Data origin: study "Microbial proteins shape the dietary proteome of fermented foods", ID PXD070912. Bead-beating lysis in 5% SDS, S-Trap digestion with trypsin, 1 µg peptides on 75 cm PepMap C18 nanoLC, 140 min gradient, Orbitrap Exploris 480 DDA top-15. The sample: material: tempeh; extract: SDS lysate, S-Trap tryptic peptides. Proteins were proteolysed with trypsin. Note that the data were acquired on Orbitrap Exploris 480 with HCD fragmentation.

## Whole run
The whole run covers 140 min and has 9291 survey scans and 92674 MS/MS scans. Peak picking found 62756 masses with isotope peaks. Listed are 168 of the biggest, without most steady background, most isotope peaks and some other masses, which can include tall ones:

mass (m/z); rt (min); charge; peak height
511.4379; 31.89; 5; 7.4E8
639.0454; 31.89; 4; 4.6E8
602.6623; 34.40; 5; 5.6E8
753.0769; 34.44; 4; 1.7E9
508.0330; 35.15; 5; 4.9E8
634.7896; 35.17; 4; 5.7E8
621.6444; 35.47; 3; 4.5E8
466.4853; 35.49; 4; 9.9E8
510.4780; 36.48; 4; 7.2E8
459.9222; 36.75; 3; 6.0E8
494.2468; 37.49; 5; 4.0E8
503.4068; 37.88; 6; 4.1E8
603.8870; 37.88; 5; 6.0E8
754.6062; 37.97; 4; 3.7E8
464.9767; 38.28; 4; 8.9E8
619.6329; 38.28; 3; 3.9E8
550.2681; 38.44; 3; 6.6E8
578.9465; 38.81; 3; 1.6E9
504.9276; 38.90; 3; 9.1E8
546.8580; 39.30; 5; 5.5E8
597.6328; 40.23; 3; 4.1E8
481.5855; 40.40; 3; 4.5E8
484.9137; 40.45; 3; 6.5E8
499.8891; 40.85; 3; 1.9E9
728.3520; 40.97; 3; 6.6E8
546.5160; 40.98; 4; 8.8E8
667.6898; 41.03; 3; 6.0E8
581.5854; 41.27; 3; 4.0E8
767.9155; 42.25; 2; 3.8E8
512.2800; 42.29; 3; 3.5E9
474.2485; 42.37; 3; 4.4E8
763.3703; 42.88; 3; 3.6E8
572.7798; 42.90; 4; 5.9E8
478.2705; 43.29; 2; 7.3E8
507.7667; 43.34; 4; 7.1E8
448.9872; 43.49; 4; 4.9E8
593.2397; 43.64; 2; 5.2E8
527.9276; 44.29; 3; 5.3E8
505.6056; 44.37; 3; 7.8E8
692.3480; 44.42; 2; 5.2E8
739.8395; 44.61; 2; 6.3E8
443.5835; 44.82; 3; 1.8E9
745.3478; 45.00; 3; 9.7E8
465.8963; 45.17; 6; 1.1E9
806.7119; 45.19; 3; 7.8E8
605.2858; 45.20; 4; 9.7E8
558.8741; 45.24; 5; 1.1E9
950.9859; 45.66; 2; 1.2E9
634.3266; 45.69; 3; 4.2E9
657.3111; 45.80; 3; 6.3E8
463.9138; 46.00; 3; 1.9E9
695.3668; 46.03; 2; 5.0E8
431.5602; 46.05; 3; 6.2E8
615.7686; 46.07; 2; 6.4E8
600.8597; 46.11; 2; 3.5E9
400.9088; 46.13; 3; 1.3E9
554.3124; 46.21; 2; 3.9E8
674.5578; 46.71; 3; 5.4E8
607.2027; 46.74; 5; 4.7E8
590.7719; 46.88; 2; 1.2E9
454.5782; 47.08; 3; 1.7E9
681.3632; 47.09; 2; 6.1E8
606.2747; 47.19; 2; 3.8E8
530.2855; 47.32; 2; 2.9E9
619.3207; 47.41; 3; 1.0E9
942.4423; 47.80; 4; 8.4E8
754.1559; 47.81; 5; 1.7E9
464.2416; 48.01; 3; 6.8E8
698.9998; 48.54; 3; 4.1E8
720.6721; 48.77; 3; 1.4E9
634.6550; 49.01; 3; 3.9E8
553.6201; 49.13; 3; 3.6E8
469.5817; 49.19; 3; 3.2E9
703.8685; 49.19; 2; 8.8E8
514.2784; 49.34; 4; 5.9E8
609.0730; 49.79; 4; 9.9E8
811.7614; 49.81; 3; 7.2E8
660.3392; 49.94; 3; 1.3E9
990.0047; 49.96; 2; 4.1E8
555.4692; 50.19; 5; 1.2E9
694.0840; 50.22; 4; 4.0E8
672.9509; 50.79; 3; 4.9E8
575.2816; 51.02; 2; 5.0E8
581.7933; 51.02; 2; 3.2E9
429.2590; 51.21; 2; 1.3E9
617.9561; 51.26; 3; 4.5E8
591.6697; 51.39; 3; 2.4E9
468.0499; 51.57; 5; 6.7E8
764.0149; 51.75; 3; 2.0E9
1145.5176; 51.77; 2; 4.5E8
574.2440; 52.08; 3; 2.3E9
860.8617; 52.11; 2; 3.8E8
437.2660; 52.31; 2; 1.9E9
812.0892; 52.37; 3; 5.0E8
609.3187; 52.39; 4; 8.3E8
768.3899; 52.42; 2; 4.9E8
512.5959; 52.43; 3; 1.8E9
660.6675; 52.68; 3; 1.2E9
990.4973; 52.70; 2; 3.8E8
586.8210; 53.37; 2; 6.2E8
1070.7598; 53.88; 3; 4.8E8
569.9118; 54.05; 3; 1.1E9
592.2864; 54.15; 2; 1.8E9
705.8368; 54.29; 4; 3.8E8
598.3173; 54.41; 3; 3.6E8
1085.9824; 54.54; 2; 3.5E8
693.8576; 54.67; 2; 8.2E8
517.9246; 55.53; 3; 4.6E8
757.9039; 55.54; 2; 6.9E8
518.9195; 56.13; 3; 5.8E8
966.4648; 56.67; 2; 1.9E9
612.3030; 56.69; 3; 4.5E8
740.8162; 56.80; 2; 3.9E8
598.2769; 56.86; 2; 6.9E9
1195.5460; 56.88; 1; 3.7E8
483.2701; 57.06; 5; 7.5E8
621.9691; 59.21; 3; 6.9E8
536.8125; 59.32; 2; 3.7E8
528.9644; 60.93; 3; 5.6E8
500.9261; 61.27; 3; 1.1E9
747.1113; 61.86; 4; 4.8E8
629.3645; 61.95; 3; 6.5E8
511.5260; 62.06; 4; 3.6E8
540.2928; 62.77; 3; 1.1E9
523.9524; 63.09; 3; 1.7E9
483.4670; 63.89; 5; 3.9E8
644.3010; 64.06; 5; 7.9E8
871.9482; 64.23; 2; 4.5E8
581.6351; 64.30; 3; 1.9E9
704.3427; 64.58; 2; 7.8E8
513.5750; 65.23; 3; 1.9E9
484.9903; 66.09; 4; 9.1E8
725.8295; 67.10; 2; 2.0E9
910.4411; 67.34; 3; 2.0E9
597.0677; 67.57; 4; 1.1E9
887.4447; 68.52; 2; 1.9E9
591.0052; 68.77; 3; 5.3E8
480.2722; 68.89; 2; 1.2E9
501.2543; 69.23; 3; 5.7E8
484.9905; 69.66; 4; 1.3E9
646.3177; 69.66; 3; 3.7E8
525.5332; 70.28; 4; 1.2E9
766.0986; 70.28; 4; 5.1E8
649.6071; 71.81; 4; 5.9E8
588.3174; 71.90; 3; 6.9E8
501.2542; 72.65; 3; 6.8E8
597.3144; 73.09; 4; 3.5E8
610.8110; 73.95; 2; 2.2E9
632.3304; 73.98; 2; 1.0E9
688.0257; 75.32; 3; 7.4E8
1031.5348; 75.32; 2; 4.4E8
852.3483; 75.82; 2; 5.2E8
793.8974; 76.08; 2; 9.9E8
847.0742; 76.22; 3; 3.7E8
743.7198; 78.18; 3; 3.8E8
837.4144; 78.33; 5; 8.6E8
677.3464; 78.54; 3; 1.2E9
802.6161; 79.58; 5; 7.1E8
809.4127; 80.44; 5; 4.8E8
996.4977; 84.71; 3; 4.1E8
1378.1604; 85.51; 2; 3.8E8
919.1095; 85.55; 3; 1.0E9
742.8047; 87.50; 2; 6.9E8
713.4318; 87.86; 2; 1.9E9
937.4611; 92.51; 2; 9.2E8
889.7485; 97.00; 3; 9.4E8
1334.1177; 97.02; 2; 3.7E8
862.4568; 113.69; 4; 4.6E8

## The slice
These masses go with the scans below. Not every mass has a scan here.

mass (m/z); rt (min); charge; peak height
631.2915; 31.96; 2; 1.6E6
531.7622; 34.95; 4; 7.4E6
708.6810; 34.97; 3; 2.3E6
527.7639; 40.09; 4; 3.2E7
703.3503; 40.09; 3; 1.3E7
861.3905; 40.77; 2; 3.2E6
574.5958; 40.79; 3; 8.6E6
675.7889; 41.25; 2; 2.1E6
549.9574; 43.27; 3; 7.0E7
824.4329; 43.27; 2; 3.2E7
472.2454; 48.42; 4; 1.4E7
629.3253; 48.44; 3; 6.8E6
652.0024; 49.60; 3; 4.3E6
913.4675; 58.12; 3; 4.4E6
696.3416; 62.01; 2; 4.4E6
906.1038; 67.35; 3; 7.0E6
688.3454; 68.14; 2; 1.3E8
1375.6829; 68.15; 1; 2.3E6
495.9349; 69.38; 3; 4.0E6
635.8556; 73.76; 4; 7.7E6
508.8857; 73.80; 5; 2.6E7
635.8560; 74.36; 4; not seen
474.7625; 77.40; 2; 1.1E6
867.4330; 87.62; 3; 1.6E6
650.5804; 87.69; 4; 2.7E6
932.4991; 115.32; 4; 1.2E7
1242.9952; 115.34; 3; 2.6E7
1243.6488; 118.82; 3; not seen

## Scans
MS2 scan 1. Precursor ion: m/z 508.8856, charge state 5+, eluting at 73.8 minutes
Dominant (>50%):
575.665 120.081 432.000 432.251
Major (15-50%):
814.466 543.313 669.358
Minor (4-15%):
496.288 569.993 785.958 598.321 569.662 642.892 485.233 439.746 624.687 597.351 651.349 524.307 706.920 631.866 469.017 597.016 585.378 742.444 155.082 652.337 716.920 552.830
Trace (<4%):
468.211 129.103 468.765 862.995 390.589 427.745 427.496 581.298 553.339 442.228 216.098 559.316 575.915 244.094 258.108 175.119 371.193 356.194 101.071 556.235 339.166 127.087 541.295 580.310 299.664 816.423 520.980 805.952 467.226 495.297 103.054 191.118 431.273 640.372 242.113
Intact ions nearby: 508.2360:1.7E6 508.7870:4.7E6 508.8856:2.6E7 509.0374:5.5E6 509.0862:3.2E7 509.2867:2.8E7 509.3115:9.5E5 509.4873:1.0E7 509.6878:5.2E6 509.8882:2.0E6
Assignment: QVQELAFPGSAQDVERLLKKQR
Certainty: very strong, 99%
Lower-ranked matches: none
Ion assignments:
a1 101.071
immonium F 120.081
internal PG-CO 127.087
internal PG 155.082
y1 175.119
internal GSA 216.098
internal PGS 242.113
internal QD 244.094
internal QE 258.108
b3-NH3 339.166
b3 356.194
internal QEL 371.193
y9+++ 390.589
y3 431.273
internal QELA 442.228
b4-H2O 467.226
b4-NH3 468.211
b4 485.233
y12+++ 495.297
y13+++ 524.307
y14+++ 543.313
internal PGSAQD 556.235
y15+++ 575.665
b5-H2O 580.310
b5-NH3 581.298
y9++ 585.378
b5 598.321
y16+++ 624.687
y10++ 642.892
b6-H2O 651.349
b6-NH3 652.337
b6 669.358
y11++ 706.920
y12++ 742.444
y13++ 785.958
y14-NH3++ 805.952
y14++ 814.466
b7 816.423
y15++ 862.995

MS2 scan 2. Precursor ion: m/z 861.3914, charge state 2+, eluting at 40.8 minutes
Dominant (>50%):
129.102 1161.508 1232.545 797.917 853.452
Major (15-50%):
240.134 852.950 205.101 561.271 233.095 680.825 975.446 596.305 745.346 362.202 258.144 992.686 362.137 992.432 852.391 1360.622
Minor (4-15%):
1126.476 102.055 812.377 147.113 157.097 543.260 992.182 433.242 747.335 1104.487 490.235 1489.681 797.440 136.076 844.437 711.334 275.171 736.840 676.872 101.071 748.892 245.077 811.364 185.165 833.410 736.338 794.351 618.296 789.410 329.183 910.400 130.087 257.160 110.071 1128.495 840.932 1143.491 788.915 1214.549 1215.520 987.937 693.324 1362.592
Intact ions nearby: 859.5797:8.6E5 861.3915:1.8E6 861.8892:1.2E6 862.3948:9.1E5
Assignment: TMEKAGEYTDYASQK
Certainty: very strong, 99%
Lower-ranked matches: none
Ion assignments:
immonium Q 101.071
immonium E 102.055
y1-H2O 129.102
y1-NH3 130.087
immonium Y 136.076
y1 147.113
a2 205.101
b2 233.095
y2-H2O 257.160
y2-NH3 258.144
y2 275.171
internal EKA 329.183
b3 362.137
y3 362.202
y4 433.242
b4 490.235
b5-H2O 543.260
b5 561.271
y5 596.305
b6 618.296
y12++ 680.825
y6-H2O 693.324
y6 711.334
y13-H2O++ 736.338
y13-NH3++ 736.840
y13++ 745.346
b7 747.335
y7 812.377
parent-H2O++ 852.391
b8 910.400
y8 975.446
y9 1104.487
b10 1126.476
y10-H2O 1143.491
y10 1161.508
y11-NH3 1215.520
y11 1232.545
y13 1489.681

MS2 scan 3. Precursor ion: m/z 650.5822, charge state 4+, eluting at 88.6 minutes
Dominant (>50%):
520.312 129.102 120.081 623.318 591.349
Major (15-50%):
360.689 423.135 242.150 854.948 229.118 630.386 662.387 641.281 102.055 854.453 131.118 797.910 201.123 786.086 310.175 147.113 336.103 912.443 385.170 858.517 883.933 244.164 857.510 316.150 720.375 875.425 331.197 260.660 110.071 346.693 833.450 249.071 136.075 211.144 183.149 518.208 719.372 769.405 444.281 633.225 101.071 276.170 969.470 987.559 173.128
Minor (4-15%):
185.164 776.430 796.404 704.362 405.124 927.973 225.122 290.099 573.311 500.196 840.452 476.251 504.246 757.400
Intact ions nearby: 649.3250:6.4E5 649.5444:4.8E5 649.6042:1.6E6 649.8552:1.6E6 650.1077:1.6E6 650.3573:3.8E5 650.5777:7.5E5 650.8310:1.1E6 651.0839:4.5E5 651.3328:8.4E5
Assignment: FKAEFPIFDKVDVN[+0.9840]GDNAAPLYK
Certainty: strong, 85%
Lower-ranked matches: other [very weak, 15%]
Ion assignments:
immonium E 102.055
immonium F 120.081
y1-H2O 129.102
immonium Y 136.075
y1 147.113
internal PI-CO 183.149
internal PI 211.144
y4++ 260.660
b2 276.170
y2 310.175
b6++ 360.689
b4 476.251
y4 520.312
y5 591.349
b5 623.318
y6 662.387
b12++ 719.372
b6 720.375
y7 776.430
b7 833.450
y16-NH3++ 875.425
y16++ 883.933
b16++ 912.443
b17++ 969.470

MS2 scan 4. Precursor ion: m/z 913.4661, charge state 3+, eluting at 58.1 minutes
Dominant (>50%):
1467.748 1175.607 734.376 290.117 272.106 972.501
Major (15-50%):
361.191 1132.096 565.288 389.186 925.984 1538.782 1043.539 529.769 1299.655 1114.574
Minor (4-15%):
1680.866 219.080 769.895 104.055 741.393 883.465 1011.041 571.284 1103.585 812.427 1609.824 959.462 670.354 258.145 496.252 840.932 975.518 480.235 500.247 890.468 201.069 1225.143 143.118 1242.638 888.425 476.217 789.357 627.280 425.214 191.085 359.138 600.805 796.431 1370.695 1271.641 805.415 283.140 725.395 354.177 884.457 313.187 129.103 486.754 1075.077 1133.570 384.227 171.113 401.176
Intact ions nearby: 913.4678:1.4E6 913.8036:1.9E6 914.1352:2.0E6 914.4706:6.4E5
Assignment: MSAVSGGGAAVAVAAAPAGGAAAPAAEAKEEK
Certainty: very strong, 99%
Lower-ranked matches: none
Ion assignments:
immonium M 104.055
y1-H2O 129.103
internal AV-CO 143.118
internal AV 171.113
a2 191.085
b2-H2O 201.069
b2 219.080
y2-H2O 258.145
b3-H2O 272.106
internal PAGG 283.140
b3 290.117
internal AAVA 313.187
internal PAGGA 354.177
a4 361.191
b4 389.186
internal PAGGAA 425.214
b5 476.217
y9++ 486.754
y16++ 734.376
y17++ 769.895
b10 789.357
y18++ 805.415
y19++ 840.932
b11 888.425
y20++ 890.468
y21++ 925.984
b12 959.462
y9 972.501
y22++ 975.518
y23++ 1011.041
y10 1043.539
y25++ 1075.077
y26++ 1103.585
y11 1114.574
y27++ 1132.096
y28++ 1175.607
y29++ 1225.143
y13 1242.638
b16 1271.641
y14 1299.655
y15 1370.695
y16 1467.748
y17 1538.782
y18 1609.824
y19 1680.866

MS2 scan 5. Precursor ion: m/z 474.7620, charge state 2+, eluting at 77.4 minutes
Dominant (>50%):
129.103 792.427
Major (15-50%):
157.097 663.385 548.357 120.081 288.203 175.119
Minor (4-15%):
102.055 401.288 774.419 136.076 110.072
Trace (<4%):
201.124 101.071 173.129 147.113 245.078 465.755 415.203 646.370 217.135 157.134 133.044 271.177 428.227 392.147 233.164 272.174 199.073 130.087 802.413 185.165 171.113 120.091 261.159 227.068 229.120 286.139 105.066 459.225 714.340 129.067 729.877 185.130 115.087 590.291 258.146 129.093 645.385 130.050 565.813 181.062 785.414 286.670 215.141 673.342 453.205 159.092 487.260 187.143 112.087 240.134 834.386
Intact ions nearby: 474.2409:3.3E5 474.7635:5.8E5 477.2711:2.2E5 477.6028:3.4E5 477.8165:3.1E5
Assignment: GVEDFILR
Certainty: strong, 90%
Lower-ranked matches: none
Ion assignments:
immonium E 102.055
immonium R-NH3 112.087
immonium F 120.081
a2 129.103
b2 157.097
y1 175.119
internal VE-CO 201.124
internal ED-H2O 227.068
internal VE 229.120
internal FI-CO 233.164
internal ED 245.078
a3 258.146
internal FI 261.159
y2-NH3 271.177
b3 286.139
y2 288.203
internal EDF 392.147
y3 401.288
parent-H2O++ 465.755
y4 548.357
y5 663.385
y6-H2O 774.419
y6 792.427

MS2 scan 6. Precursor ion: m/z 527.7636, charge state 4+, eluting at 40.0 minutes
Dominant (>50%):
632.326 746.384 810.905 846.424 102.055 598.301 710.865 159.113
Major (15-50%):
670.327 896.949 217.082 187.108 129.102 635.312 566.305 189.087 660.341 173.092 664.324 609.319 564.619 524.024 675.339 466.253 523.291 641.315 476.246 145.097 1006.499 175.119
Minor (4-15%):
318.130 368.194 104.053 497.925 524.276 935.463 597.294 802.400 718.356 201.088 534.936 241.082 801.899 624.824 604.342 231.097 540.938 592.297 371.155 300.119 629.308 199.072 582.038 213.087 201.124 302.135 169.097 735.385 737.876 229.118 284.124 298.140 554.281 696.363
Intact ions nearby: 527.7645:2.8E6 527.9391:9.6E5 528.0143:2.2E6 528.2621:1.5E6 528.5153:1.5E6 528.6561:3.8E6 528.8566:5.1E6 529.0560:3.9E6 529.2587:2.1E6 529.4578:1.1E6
Assignment: VSETAEATANKAAEMKEATR
Certainty: very strong, 99%
Lower-ranked matches: none
Ion assignments:
immonium E 102.055
immonium M 104.053
internal TA-CO 145.097
a2 159.113
b2-H2O 169.097
internal TA 173.092
y1 175.119
b2 187.108
internal SE-CO 189.087
internal SE-H2O 199.072
internal AE 201.088
internal ET-H2O 213.087
internal SE 217.082
internal ET 231.097
internal ETA-H2O 284.124
b3-H2O 298.140
internal SET-H2O 300.119
internal ETA 302.135
internal SET 318.130
y6++ 368.194
y4 476.246
y14+++ 497.925
y15+++ 540.938
y16+++ 564.619
y17+++ 598.301
y5 604.342
y11++ 624.824
y18+++ 641.315
y12++ 660.341
y19+++ 670.327
y13++ 710.865
y6-NH3 718.356
y6 735.385
y14-NH3++ 737.876
y14++ 746.384
y15-H2O++ 801.899
y15-H2O++ 13C 802.400
y15++ 810.905
y16++ 846.424
y17++ 896.949
y8 935.463
y9 1006.499

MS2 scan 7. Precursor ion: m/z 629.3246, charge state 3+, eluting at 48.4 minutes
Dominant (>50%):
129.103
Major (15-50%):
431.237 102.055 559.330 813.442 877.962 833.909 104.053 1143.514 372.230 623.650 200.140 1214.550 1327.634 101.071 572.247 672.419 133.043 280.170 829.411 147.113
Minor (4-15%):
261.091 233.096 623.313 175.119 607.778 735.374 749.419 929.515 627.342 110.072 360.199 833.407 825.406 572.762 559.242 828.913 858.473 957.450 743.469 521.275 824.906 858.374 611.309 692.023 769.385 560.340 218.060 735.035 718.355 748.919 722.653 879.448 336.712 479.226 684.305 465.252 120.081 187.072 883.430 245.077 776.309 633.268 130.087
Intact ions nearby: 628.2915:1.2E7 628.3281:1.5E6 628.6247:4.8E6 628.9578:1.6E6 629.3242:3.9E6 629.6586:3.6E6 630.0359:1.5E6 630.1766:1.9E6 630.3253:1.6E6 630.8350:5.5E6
Assignment: MEESRPGAVADALKAANR
Certainty: very strong, 99%
Lower-ranked matches: none
Ion assignments:
immonium E 102.055
immonium M 104.053
y1 175.119
internal AD 187.072
internal KA 200.140
a2 233.096
b2 261.091
y5++ 280.170
y6++ 336.712
y3 360.199
y7++ 372.230
y4 431.237
b9++ 479.226
y5 559.330
b12++ 607.778
parent-NH3+++ 623.650
b5 633.268
y6 672.419
y15++ 748.919
y15++ 13C 749.419
y16++ 813.442
b8 858.374
y8 858.473
y17++ 877.962
y9 929.515
b9 957.450
b11 1143.514
b12 1214.550
b13 1327.634

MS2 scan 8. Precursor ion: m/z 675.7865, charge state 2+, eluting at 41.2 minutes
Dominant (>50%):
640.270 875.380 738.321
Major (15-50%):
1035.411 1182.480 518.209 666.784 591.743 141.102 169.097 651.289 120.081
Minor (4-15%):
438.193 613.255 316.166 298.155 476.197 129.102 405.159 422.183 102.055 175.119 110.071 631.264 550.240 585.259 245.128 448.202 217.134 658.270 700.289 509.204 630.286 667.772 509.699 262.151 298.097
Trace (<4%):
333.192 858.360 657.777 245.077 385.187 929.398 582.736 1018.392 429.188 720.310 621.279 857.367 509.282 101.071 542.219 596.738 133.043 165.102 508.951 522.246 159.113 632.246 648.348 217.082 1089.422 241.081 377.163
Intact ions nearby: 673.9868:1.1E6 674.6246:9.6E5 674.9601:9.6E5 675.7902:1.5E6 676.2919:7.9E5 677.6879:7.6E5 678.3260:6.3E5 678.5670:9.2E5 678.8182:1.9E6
Assignment: APFC[+57.0215]HSTQC[+57.0215]SR
Certainty: very strong, 99%
Lower-ranked matches: none
Ion assignments:
immonium Q 101.071
immonium H 110.071
immonium F 120.081
immonium C(cam) 133.043
a2 141.102
b2 169.097
y1 175.119
y2-NH3 245.128
y2 262.151
internal C[+57.0215]H 298.097
b3-H2O 298.155
b3 316.166
y3-NH3 405.159
y3 422.183
y7-H2O++ 429.188
y7++ 438.193
a4 448.202
b4 476.197
y8-H2O++ 509.204
y8-NH3++ 509.699
y8++ 518.209
internal PFC[+57.0215]H 542.219
y4 550.240
y9-H2O++ 582.736
a5 585.259
y9++ 591.743
b5 613.255
y10-H2O++ 631.264
y10++ 640.270
y5 651.289
parent-H2O++ 666.784
b6 700.289
y6-H2O 720.310
y6 738.321
y7-H2O 857.367
y7-NH3 858.360
y7 875.380
b8 929.398
y8-NH3 1018.392
y8 1035.411
b9 1089.422
y9 1182.480

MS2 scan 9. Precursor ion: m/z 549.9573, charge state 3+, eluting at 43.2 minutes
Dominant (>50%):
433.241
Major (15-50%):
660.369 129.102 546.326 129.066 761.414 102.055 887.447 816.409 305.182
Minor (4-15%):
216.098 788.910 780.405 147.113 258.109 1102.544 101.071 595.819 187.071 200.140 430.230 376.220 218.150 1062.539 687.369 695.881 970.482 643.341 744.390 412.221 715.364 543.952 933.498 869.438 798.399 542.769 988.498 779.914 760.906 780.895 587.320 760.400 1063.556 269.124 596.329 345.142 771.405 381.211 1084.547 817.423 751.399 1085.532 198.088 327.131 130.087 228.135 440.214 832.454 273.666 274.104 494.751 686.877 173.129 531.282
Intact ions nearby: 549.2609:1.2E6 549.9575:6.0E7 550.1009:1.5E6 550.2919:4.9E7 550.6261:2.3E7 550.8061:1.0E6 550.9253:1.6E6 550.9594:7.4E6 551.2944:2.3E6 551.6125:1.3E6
Assignment: AGESIKETATNIGASAK
Certainty: very strong, 99%
Lower-ranked matches: none
Ion assignments:
a2 101.071
immonium E 102.055
b2 129.066
y1-H2O 129.102
y1-NH3 130.087
y1 147.113
internal GE 187.071
internal TN-H2O 198.088
y2-H2O 200.140
internal TN 216.098
y2 218.150
internal NI 228.135
b3 258.109
y6++ 273.666
internal GES 274.104
y3 305.182
b4-H2O 327.131
b4 345.142
y4 376.220
y8++ 381.211
internal KETA 430.230
y5 433.241
b5-H2O 440.214
b10++ 494.751
b11-H2O++ 542.769
parent-H2O+++ 543.952
y6 546.326
y12++ 595.819
y7-NH3 643.341
y7 660.369
y14-H2O++ 686.877
y14-NH3++ 687.369
y14++ 695.881
b7 715.364
y8-NH3 744.390
y15-H2O++ 751.399
y15++ 760.400
y15++ 13C 760.906
y8 761.414
y16-H2O++ 779.914
y16-NH3++ 780.405
y16++ 788.910
b8-H2O 798.399
b8 816.409
y9 832.454
b9-H2O 869.438
b9 887.447
y10 933.498
b10-H2O 970.482
b10 988.498
y11 1062.539
b11 1102.544

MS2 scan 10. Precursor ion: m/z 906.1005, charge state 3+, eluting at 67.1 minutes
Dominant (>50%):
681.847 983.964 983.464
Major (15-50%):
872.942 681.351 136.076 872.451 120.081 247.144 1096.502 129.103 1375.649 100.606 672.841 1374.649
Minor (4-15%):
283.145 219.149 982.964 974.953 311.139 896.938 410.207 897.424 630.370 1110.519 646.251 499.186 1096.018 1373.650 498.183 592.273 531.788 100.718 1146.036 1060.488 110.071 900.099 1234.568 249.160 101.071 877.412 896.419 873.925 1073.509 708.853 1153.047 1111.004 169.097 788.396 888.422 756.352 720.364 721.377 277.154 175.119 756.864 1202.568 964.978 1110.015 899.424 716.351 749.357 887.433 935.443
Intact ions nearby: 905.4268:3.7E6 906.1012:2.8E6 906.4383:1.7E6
Assignment: no peptide assigned

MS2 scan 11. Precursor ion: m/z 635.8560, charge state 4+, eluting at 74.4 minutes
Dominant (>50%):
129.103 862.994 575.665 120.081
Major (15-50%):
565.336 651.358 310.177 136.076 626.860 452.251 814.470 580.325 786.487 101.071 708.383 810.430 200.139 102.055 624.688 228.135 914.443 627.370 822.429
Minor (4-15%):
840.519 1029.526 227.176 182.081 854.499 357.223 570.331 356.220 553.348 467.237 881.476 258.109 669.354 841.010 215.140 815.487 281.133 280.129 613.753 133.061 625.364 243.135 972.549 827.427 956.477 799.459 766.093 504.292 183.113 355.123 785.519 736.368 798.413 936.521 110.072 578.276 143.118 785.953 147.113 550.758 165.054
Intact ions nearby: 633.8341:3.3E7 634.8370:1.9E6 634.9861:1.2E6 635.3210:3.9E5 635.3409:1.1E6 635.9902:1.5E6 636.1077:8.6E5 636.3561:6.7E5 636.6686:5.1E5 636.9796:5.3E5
Same neutral mass as scan 1, at another charge. The peaks in common include scan 1's b6, y13++, y14++, y15++, y15+++ and y16+++.
Assignment: QVQELAFPGSAQDVERLLKKQR
Certainty: weak, 60%
Lower-ranked matches: other [weak, 40%]
Ion assignments:
a1 101.071
immonium E 102.055
immonium F 120.081
a2 200.139
b2 228.135
y15+++ 575.665
y16+++ 624.688
b6 669.354
y13++ 785.953
b7-H2O 798.413
y14++ 814.470
y15++ 862.994
y16++ 936.521

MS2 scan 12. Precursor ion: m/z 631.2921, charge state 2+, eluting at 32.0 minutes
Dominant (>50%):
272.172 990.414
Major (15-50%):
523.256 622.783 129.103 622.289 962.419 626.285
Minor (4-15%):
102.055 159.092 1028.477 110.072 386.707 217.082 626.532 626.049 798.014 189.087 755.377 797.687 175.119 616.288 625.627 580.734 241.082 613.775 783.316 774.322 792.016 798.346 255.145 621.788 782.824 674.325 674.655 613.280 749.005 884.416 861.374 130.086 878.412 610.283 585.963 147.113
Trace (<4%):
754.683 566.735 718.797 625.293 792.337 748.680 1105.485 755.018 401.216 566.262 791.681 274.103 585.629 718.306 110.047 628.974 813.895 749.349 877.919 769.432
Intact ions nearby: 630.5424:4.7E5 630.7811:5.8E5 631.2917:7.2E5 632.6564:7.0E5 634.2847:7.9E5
Assignment: SEGSESQREPR
Certainty: very strong, 99%
Lower-ranked matches: none
Ion assignments:
immonium E 102.055
y1 175.119
a2 189.087
b2 217.082
y2-NH3 255.145
y2 272.172
b3 274.103
y6++ 386.707
y3 401.216
y9++ 523.256
parent-H2O++ 622.289
parent-NH3++ 622.783
y6-NH3 755.377
b8 861.374
y7-NH3 884.416
a9 962.419
b9 990.414
y9-NH3 1028.477

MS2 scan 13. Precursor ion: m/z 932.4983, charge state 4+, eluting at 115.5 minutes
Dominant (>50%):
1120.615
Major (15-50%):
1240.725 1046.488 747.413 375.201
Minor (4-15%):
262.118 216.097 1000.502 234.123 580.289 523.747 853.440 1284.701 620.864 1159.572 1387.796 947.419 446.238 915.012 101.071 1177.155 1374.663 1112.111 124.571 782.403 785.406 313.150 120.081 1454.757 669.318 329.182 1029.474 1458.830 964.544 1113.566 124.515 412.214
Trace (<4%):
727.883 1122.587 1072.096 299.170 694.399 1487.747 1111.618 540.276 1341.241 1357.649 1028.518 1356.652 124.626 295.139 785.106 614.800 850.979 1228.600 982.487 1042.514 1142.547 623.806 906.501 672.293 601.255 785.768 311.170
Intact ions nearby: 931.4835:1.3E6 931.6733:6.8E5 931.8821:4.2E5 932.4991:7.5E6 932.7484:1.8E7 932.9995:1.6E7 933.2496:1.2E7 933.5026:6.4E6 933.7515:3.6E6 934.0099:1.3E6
Assignment: NFLAGSQDNVISQIPSQVQELAFPGSAQAVEKLLK
Certainty: strong, 90%
Lower-ranked matches: none
Ion assignments:
immonium Q 101.071
immonium F 120.081
internal SQ 216.097
a2 234.123
b2 262.118
internal PSQ-H2O 295.139
internal QAV 299.170
internal ISQ-H2O 311.170
internal PSQ 313.150
internal ISQ 329.182
b3 375.201
b4 446.238
internal PSQVQ 540.276
y12++ 620.864
internal PSQVQE 669.318
y13++ 694.399
y21+++ 747.413
y22+++ 785.106
y16++ 850.979
y17-NH3++ 906.501
y17++ 915.012
b9 947.419
y18++ 964.544
b10 1046.488
y20++ 1072.096
y21-H2O++ 1111.618
y21-NH3++ 1112.111
y21++ 1120.615
b11-NH3 1142.547
b11 1159.572
y22++ 1177.155
b12-H2O 1228.600
y12 1240.725
y24++ 1284.701
y25++ 1341.241
b13-H2O 1356.652
b13-H2O 13C 1357.649
b13 1374.663
y13 1387.796
y14 1458.830
b14 1487.747

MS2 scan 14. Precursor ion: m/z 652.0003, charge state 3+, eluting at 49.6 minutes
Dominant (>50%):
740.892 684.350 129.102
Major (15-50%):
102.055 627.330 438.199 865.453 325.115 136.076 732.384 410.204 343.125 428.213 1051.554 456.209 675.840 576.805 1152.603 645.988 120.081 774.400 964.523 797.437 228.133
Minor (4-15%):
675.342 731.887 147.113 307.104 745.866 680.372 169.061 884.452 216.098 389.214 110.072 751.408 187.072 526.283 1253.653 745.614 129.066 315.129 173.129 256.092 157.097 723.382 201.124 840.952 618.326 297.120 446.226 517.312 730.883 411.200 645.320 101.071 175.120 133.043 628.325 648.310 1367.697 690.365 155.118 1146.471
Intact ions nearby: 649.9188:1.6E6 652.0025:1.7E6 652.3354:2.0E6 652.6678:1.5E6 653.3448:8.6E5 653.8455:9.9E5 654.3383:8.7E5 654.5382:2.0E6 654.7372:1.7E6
Assignment: EGSSIINTTSVNAYKGNAK
Certainty: very strong, 99%
Lower-ranked matches: none
Ion assignments:
a1 102.055
y1-H2O 129.102
immonium Y 136.076
y1 147.113
b2-H2O 169.061
b2 187.072
y2-NH3 201.124
internal NT 216.098
internal IN 228.133
b3-H2O 256.092
b4-H2O 343.125
y4 389.214
b5-H2O 456.209
y5 517.312
y10++ 526.283
y11++ 576.805
y12-H2O++ 618.326
y12++ 627.330
y13-H2O++ 675.342
y13-NH3++ 675.840
y6 680.372
y13++ 684.350
y14-H2O++ 731.887
y14-NH3++ 732.384
y14++ 740.892
y7 751.408
b15-H2O++ 774.400
y15++ 797.437
y16++ 840.952
y8 865.453
y9 964.523
y10 1051.554
y11 1152.603
y12 1253.653
y13 1367.697

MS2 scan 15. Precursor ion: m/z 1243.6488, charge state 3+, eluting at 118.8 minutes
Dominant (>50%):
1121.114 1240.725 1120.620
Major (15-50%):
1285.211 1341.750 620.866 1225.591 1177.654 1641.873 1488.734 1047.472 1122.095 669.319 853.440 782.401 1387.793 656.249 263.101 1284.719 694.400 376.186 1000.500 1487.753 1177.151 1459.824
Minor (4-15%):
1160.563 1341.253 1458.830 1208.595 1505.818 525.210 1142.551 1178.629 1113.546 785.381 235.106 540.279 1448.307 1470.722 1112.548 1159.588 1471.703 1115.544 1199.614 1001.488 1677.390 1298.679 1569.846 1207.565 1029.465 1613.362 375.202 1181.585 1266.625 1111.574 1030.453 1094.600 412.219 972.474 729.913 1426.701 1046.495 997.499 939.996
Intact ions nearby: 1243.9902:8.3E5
Assignment: N[+0.9840]FLAGSQDNVISQIPSQVQ[+0.9840]ELAFPGSAQAVEKLLK
Certainty: weak, 45%
Lower-ranked matches: N[+0.9840]FLAGSQDNVISQIPSQ[+0.9840]VQELAFPGSAQAVEKLLK [weak, 45%]
Ion assignments, assuming the first:
a2 235.106
b2 263.101
b3 376.186
internal PSQV 412.219
y12++ 620.866
y13++ 694.400
y14++ 729.913
b10-H2O 1029.465
b10-NH3 1030.453
b10 1047.472
y21++ 1121.114
b11-H2O 1142.551
b11 1160.563
y22++ 1177.654
y12 1240.725
y24++ 1285.211
y25++ 1341.750
y13 1387.793
y27++ 1448.307
y14 1458.830
y14 13C 1459.824
b14-H2O 1470.722
b14-NH3 1471.703
b14 1488.734
y28++ 1505.818
y29++ 1569.846
y30++ 1613.362
y31++ 1641.873
y32++ 1677.390

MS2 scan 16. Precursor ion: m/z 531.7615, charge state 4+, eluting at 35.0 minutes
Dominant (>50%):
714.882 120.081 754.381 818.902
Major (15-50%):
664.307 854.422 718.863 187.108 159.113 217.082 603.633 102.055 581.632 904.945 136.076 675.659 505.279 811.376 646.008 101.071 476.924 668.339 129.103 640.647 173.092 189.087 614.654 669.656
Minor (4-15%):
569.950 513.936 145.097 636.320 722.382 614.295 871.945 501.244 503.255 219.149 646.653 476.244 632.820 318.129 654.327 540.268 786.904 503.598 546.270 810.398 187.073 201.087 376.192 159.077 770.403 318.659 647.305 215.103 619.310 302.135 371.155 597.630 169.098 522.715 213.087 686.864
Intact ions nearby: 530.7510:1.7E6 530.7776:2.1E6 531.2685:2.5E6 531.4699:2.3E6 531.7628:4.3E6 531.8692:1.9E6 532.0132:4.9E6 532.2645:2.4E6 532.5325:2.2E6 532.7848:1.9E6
Against scan 6, this peptide measures about 15.99 Da heavier. Shared peaks include scan 6's b2 and y4. Moved by the same mass, divided by the ion's charge: that scan's y6++ to 376.192, y11++ to 632.820, y12++ to 668.339, y13++ to 718.863, y14++ to 754.381.
Assignment: VSETAEATANKAAEM[+15.9949]KEATR
Certainty: very strong, 99%
Lower-ranked matches: none
Ion assignments:
immonium E 102.055
a2 159.113
b2-H2O 169.098
b2 187.108
internal ETA 302.135
internal SET 318.129
y6++ 376.192
y4 476.244
y14+++ 503.255
y15+++ 546.270
y16+++ 569.950
y17+++ 603.633
b13-NH3++ 614.295
y11++ 632.820
y18+++ 646.653
y12++ 668.339
y19+++ 675.659
y13-CH4SO++ 686.864
y13++ 718.863
y14-CH4SO++ 722.382
y14++ 754.381
y15-CH4SO++ 786.904
y15++ 818.902
y16++ 854.422
y17++ 904.945

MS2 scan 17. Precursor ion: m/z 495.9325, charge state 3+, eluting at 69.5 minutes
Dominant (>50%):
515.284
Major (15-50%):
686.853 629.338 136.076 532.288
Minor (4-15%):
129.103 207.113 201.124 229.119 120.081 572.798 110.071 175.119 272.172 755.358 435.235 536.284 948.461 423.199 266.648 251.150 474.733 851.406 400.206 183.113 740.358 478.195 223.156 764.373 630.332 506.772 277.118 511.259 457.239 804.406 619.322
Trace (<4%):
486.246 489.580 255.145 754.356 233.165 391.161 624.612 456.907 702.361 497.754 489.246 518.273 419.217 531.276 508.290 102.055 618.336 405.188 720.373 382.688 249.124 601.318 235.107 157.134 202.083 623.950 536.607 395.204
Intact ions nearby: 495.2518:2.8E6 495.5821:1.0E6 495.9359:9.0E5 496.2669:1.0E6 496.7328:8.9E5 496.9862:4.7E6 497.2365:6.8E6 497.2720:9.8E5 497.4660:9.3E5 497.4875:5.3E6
Assignment: LDIDPNSITWRR
Certainty: very strong, 99%
Lower-ranked matches: none
Ion assignments:
y1 175.119
a2 201.124
internal NS 202.083
b2 229.119
y8-NH3++ 506.772
y8++ 515.284
y9++ 572.798
y4-NH3 601.318
y10++ 629.338
y11++ 686.853
b7 755.358

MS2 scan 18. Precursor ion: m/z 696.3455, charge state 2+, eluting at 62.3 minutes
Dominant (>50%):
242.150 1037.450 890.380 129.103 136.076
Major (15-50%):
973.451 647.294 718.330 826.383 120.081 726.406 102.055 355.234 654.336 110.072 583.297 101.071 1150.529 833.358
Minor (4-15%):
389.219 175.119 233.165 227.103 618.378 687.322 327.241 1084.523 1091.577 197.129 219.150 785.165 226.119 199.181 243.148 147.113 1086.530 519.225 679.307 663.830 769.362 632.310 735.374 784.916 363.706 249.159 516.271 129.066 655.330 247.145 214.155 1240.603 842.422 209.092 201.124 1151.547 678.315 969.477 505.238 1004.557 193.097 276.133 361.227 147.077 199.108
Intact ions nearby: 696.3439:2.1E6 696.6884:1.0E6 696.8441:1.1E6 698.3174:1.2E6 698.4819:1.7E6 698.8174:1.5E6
Assignment: GAIIFGDAPNNM[+15.9949]R
Certainty: moderate, 70%
Lower-ranked matches: GAIIFGDAP[+15.9949]NNMR [very weak, 5%]; other [very weak, 25%]
Ion assignments, assuming the first:
a2 101.071
immonium F 120.081
b2 129.066
y1 175.119
a3 214.155
b3 242.150
a4 327.241
b4 355.234
y9++ 519.225
y5-CH4SO 583.297
y11++ 632.310
y5 647.294
y6-CH4SO 654.336
y6 718.330
y7-CH4SO 769.362
y8-CH4SO 826.383
y7 833.358
y8 890.380
y9-CH4SO 973.451
y9 1037.450
y10-CH4SO 1086.530
y10 1150.529

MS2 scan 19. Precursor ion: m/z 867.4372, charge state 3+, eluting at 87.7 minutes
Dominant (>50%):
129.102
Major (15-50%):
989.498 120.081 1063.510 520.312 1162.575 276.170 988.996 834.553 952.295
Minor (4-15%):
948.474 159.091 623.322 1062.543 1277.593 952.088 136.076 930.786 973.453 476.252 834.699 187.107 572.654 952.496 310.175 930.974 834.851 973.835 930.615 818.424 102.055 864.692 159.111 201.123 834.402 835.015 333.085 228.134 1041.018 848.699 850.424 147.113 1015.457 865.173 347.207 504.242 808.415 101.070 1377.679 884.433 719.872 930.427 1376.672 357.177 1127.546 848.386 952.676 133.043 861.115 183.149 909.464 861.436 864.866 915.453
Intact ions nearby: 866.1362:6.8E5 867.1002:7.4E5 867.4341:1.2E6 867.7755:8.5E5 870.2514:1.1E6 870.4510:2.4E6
Assignment: FKAEFPIFDKVDVN[+0.9840]GDNAAPLYK picked at isotope +1
Certainty: moderate, 80%
Lower-ranked matches: other [very weak, 20%]
Ion assignments:
immonium E 102.055
immonium F 120.081
y1-H2O 129.102
immonium Y 136.076
y1 147.113
b2 276.170
y2 310.175
b3 347.207
b4 476.252
y4 520.312
b5 623.322
parent-H2O+++ 861.115
parent-NH3+++ 861.436
y9 948.474
y18++ 988.996
y18++ 13C 989.498
y19++ 1062.543
y10 1063.510
y11 1162.575
y12 1277.593
y13 1376.672
y13 13C 1377.679

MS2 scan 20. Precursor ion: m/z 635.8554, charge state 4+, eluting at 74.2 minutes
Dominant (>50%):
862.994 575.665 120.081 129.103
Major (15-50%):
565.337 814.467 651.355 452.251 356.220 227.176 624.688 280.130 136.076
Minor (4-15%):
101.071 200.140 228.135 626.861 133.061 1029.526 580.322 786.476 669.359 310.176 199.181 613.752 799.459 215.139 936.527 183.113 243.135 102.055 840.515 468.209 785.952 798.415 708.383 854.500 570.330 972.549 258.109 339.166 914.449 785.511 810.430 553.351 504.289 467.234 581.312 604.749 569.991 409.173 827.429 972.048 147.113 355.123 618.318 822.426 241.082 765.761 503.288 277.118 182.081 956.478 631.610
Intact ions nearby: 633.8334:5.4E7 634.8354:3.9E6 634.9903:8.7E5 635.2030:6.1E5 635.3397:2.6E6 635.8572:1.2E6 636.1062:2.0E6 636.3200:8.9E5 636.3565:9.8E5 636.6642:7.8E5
Same neutral mass as scan 1, at another charge and at about the same time. Recurring here: that scan's b6, y13++, y14++, y15++, y15+++ and y16+++.
Assignment: QVQELAFPGSAQDVERLLKKQR
Certainty: strong, 90%
Lower-ranked matches: none
Ion assignments:
a1 101.071
immonium E 102.055
immonium F 120.081
internal LL-CO 199.181
a2 200.140
internal EL-CO 215.139
internal LL 227.176
b2 228.135
internal EL 243.135
internal QE 258.109
b3-NH3 339.166
b4-NH3 468.209
y15+++ 575.665
y16+++ 624.688
b6 669.359
y13++ 785.952
b7-H2O 798.415
y14++ 814.467
y15++ 862.994
y16++ 936.527
y17++ 972.048
y17++ 13C 972.549

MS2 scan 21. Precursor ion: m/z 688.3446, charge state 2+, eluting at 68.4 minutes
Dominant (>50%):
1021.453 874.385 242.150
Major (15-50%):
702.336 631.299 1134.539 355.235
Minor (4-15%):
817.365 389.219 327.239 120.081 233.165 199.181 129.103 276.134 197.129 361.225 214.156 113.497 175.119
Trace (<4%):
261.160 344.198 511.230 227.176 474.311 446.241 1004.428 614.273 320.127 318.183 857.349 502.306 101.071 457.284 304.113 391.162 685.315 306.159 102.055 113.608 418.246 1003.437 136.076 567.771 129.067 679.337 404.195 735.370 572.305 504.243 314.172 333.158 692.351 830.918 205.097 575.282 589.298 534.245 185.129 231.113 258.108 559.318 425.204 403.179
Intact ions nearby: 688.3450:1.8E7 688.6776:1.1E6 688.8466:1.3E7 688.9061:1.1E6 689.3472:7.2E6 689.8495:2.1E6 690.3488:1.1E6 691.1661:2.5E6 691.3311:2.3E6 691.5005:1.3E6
Assignment: GAIIFGDAPNNMR
Certainty: very strong, 99%
Lower-ranked matches: none
Ion assignments:
a2 101.071
immonium F 120.081
b2 129.067
y1 175.119
internal AI 185.129
internal II-CO 199.181
internal FG 205.097
a3 214.156
internal II 227.176
internal IF-CO 233.165
b3 242.150
internal IF 261.160
y2 306.159
internal IFG 318.183
internal FGD 320.127
a4 327.239
b4 355.235
internal FGDA 391.162
y3-NH3 403.179
a5 474.311
b5 502.306
y9++ 511.230
y4 534.245
y10++ 567.771
y5-NH3 614.273
y5 631.299
parent-H2O++ 679.337
y6-NH3 685.315
y6 702.336
y7 817.365
y8 874.385
y9-H2O 1003.437
y9-NH3 1004.428
y9 1021.453
y10 1134.539

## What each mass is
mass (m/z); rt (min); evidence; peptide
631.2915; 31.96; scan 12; SEGSESQREPR
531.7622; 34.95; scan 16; VSETAEATANKAAEM[+15.9949]KEATR
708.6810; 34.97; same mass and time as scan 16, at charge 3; VSETAEATANKAAEM[+15.9949]KEATR
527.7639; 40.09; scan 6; VSETAEATANKAAEMKEATR
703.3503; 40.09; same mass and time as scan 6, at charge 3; VSETAEATANKAAEMKEATR
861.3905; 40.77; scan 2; TMEKAGEYTDYASQK
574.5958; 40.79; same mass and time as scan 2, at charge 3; TMEKAGEYTDYASQK
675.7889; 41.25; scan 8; APFC[+57.0215]HSTQC[+57.0215]SR
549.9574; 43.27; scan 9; AGESIKETATNIGASAK
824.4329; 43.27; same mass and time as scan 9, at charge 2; AGESIKETATNIGASAK
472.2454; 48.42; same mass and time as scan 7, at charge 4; MEESRPGAVADALKAANR
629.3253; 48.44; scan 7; MEESRPGAVADALKAANR
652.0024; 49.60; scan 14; EGSSIINTTSVNAYKGNAK
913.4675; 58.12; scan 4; MSAVSGGGAAVAVAAAPAGGAAAPAAEAKEEK
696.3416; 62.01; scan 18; GAIIFGDAPNNM[+15.9949]R (uncertain)
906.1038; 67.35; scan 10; no label
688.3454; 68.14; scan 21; GAIIFGDAPNNMR
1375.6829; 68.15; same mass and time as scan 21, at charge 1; GAIIFGDAPNNMR
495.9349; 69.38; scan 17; LDIDPNSITWRR
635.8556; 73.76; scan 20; QVQELAFPGSAQDVERLLKKQR
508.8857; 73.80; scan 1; QVQELAFPGSAQDVERLLKKQR
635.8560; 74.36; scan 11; QVQELAFPGSAQDVERLLKKQR (uncertain)
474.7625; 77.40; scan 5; GVEDFILR
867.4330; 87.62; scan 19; FKAEFPIFDKVDVN[+0.9840]GDNAAPLYK picked at isotope +1 (uncertain)
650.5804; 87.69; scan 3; FKAEFPIFDKVDVN[+0.9840]GDNAAPLYK
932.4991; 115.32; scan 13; NFLAGSQDNVISQIPSQVQELAFPGSAQAVEKLLK
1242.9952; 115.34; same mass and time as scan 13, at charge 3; NFLAGSQDNVISQIPSQVQELAFPGSAQAVEKLLK
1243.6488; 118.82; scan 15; N[+0.9840]FLAGSQDNVISQIPSQVQ[+0.9840]ELAFPGSAQAVEKLLK (site uncertain)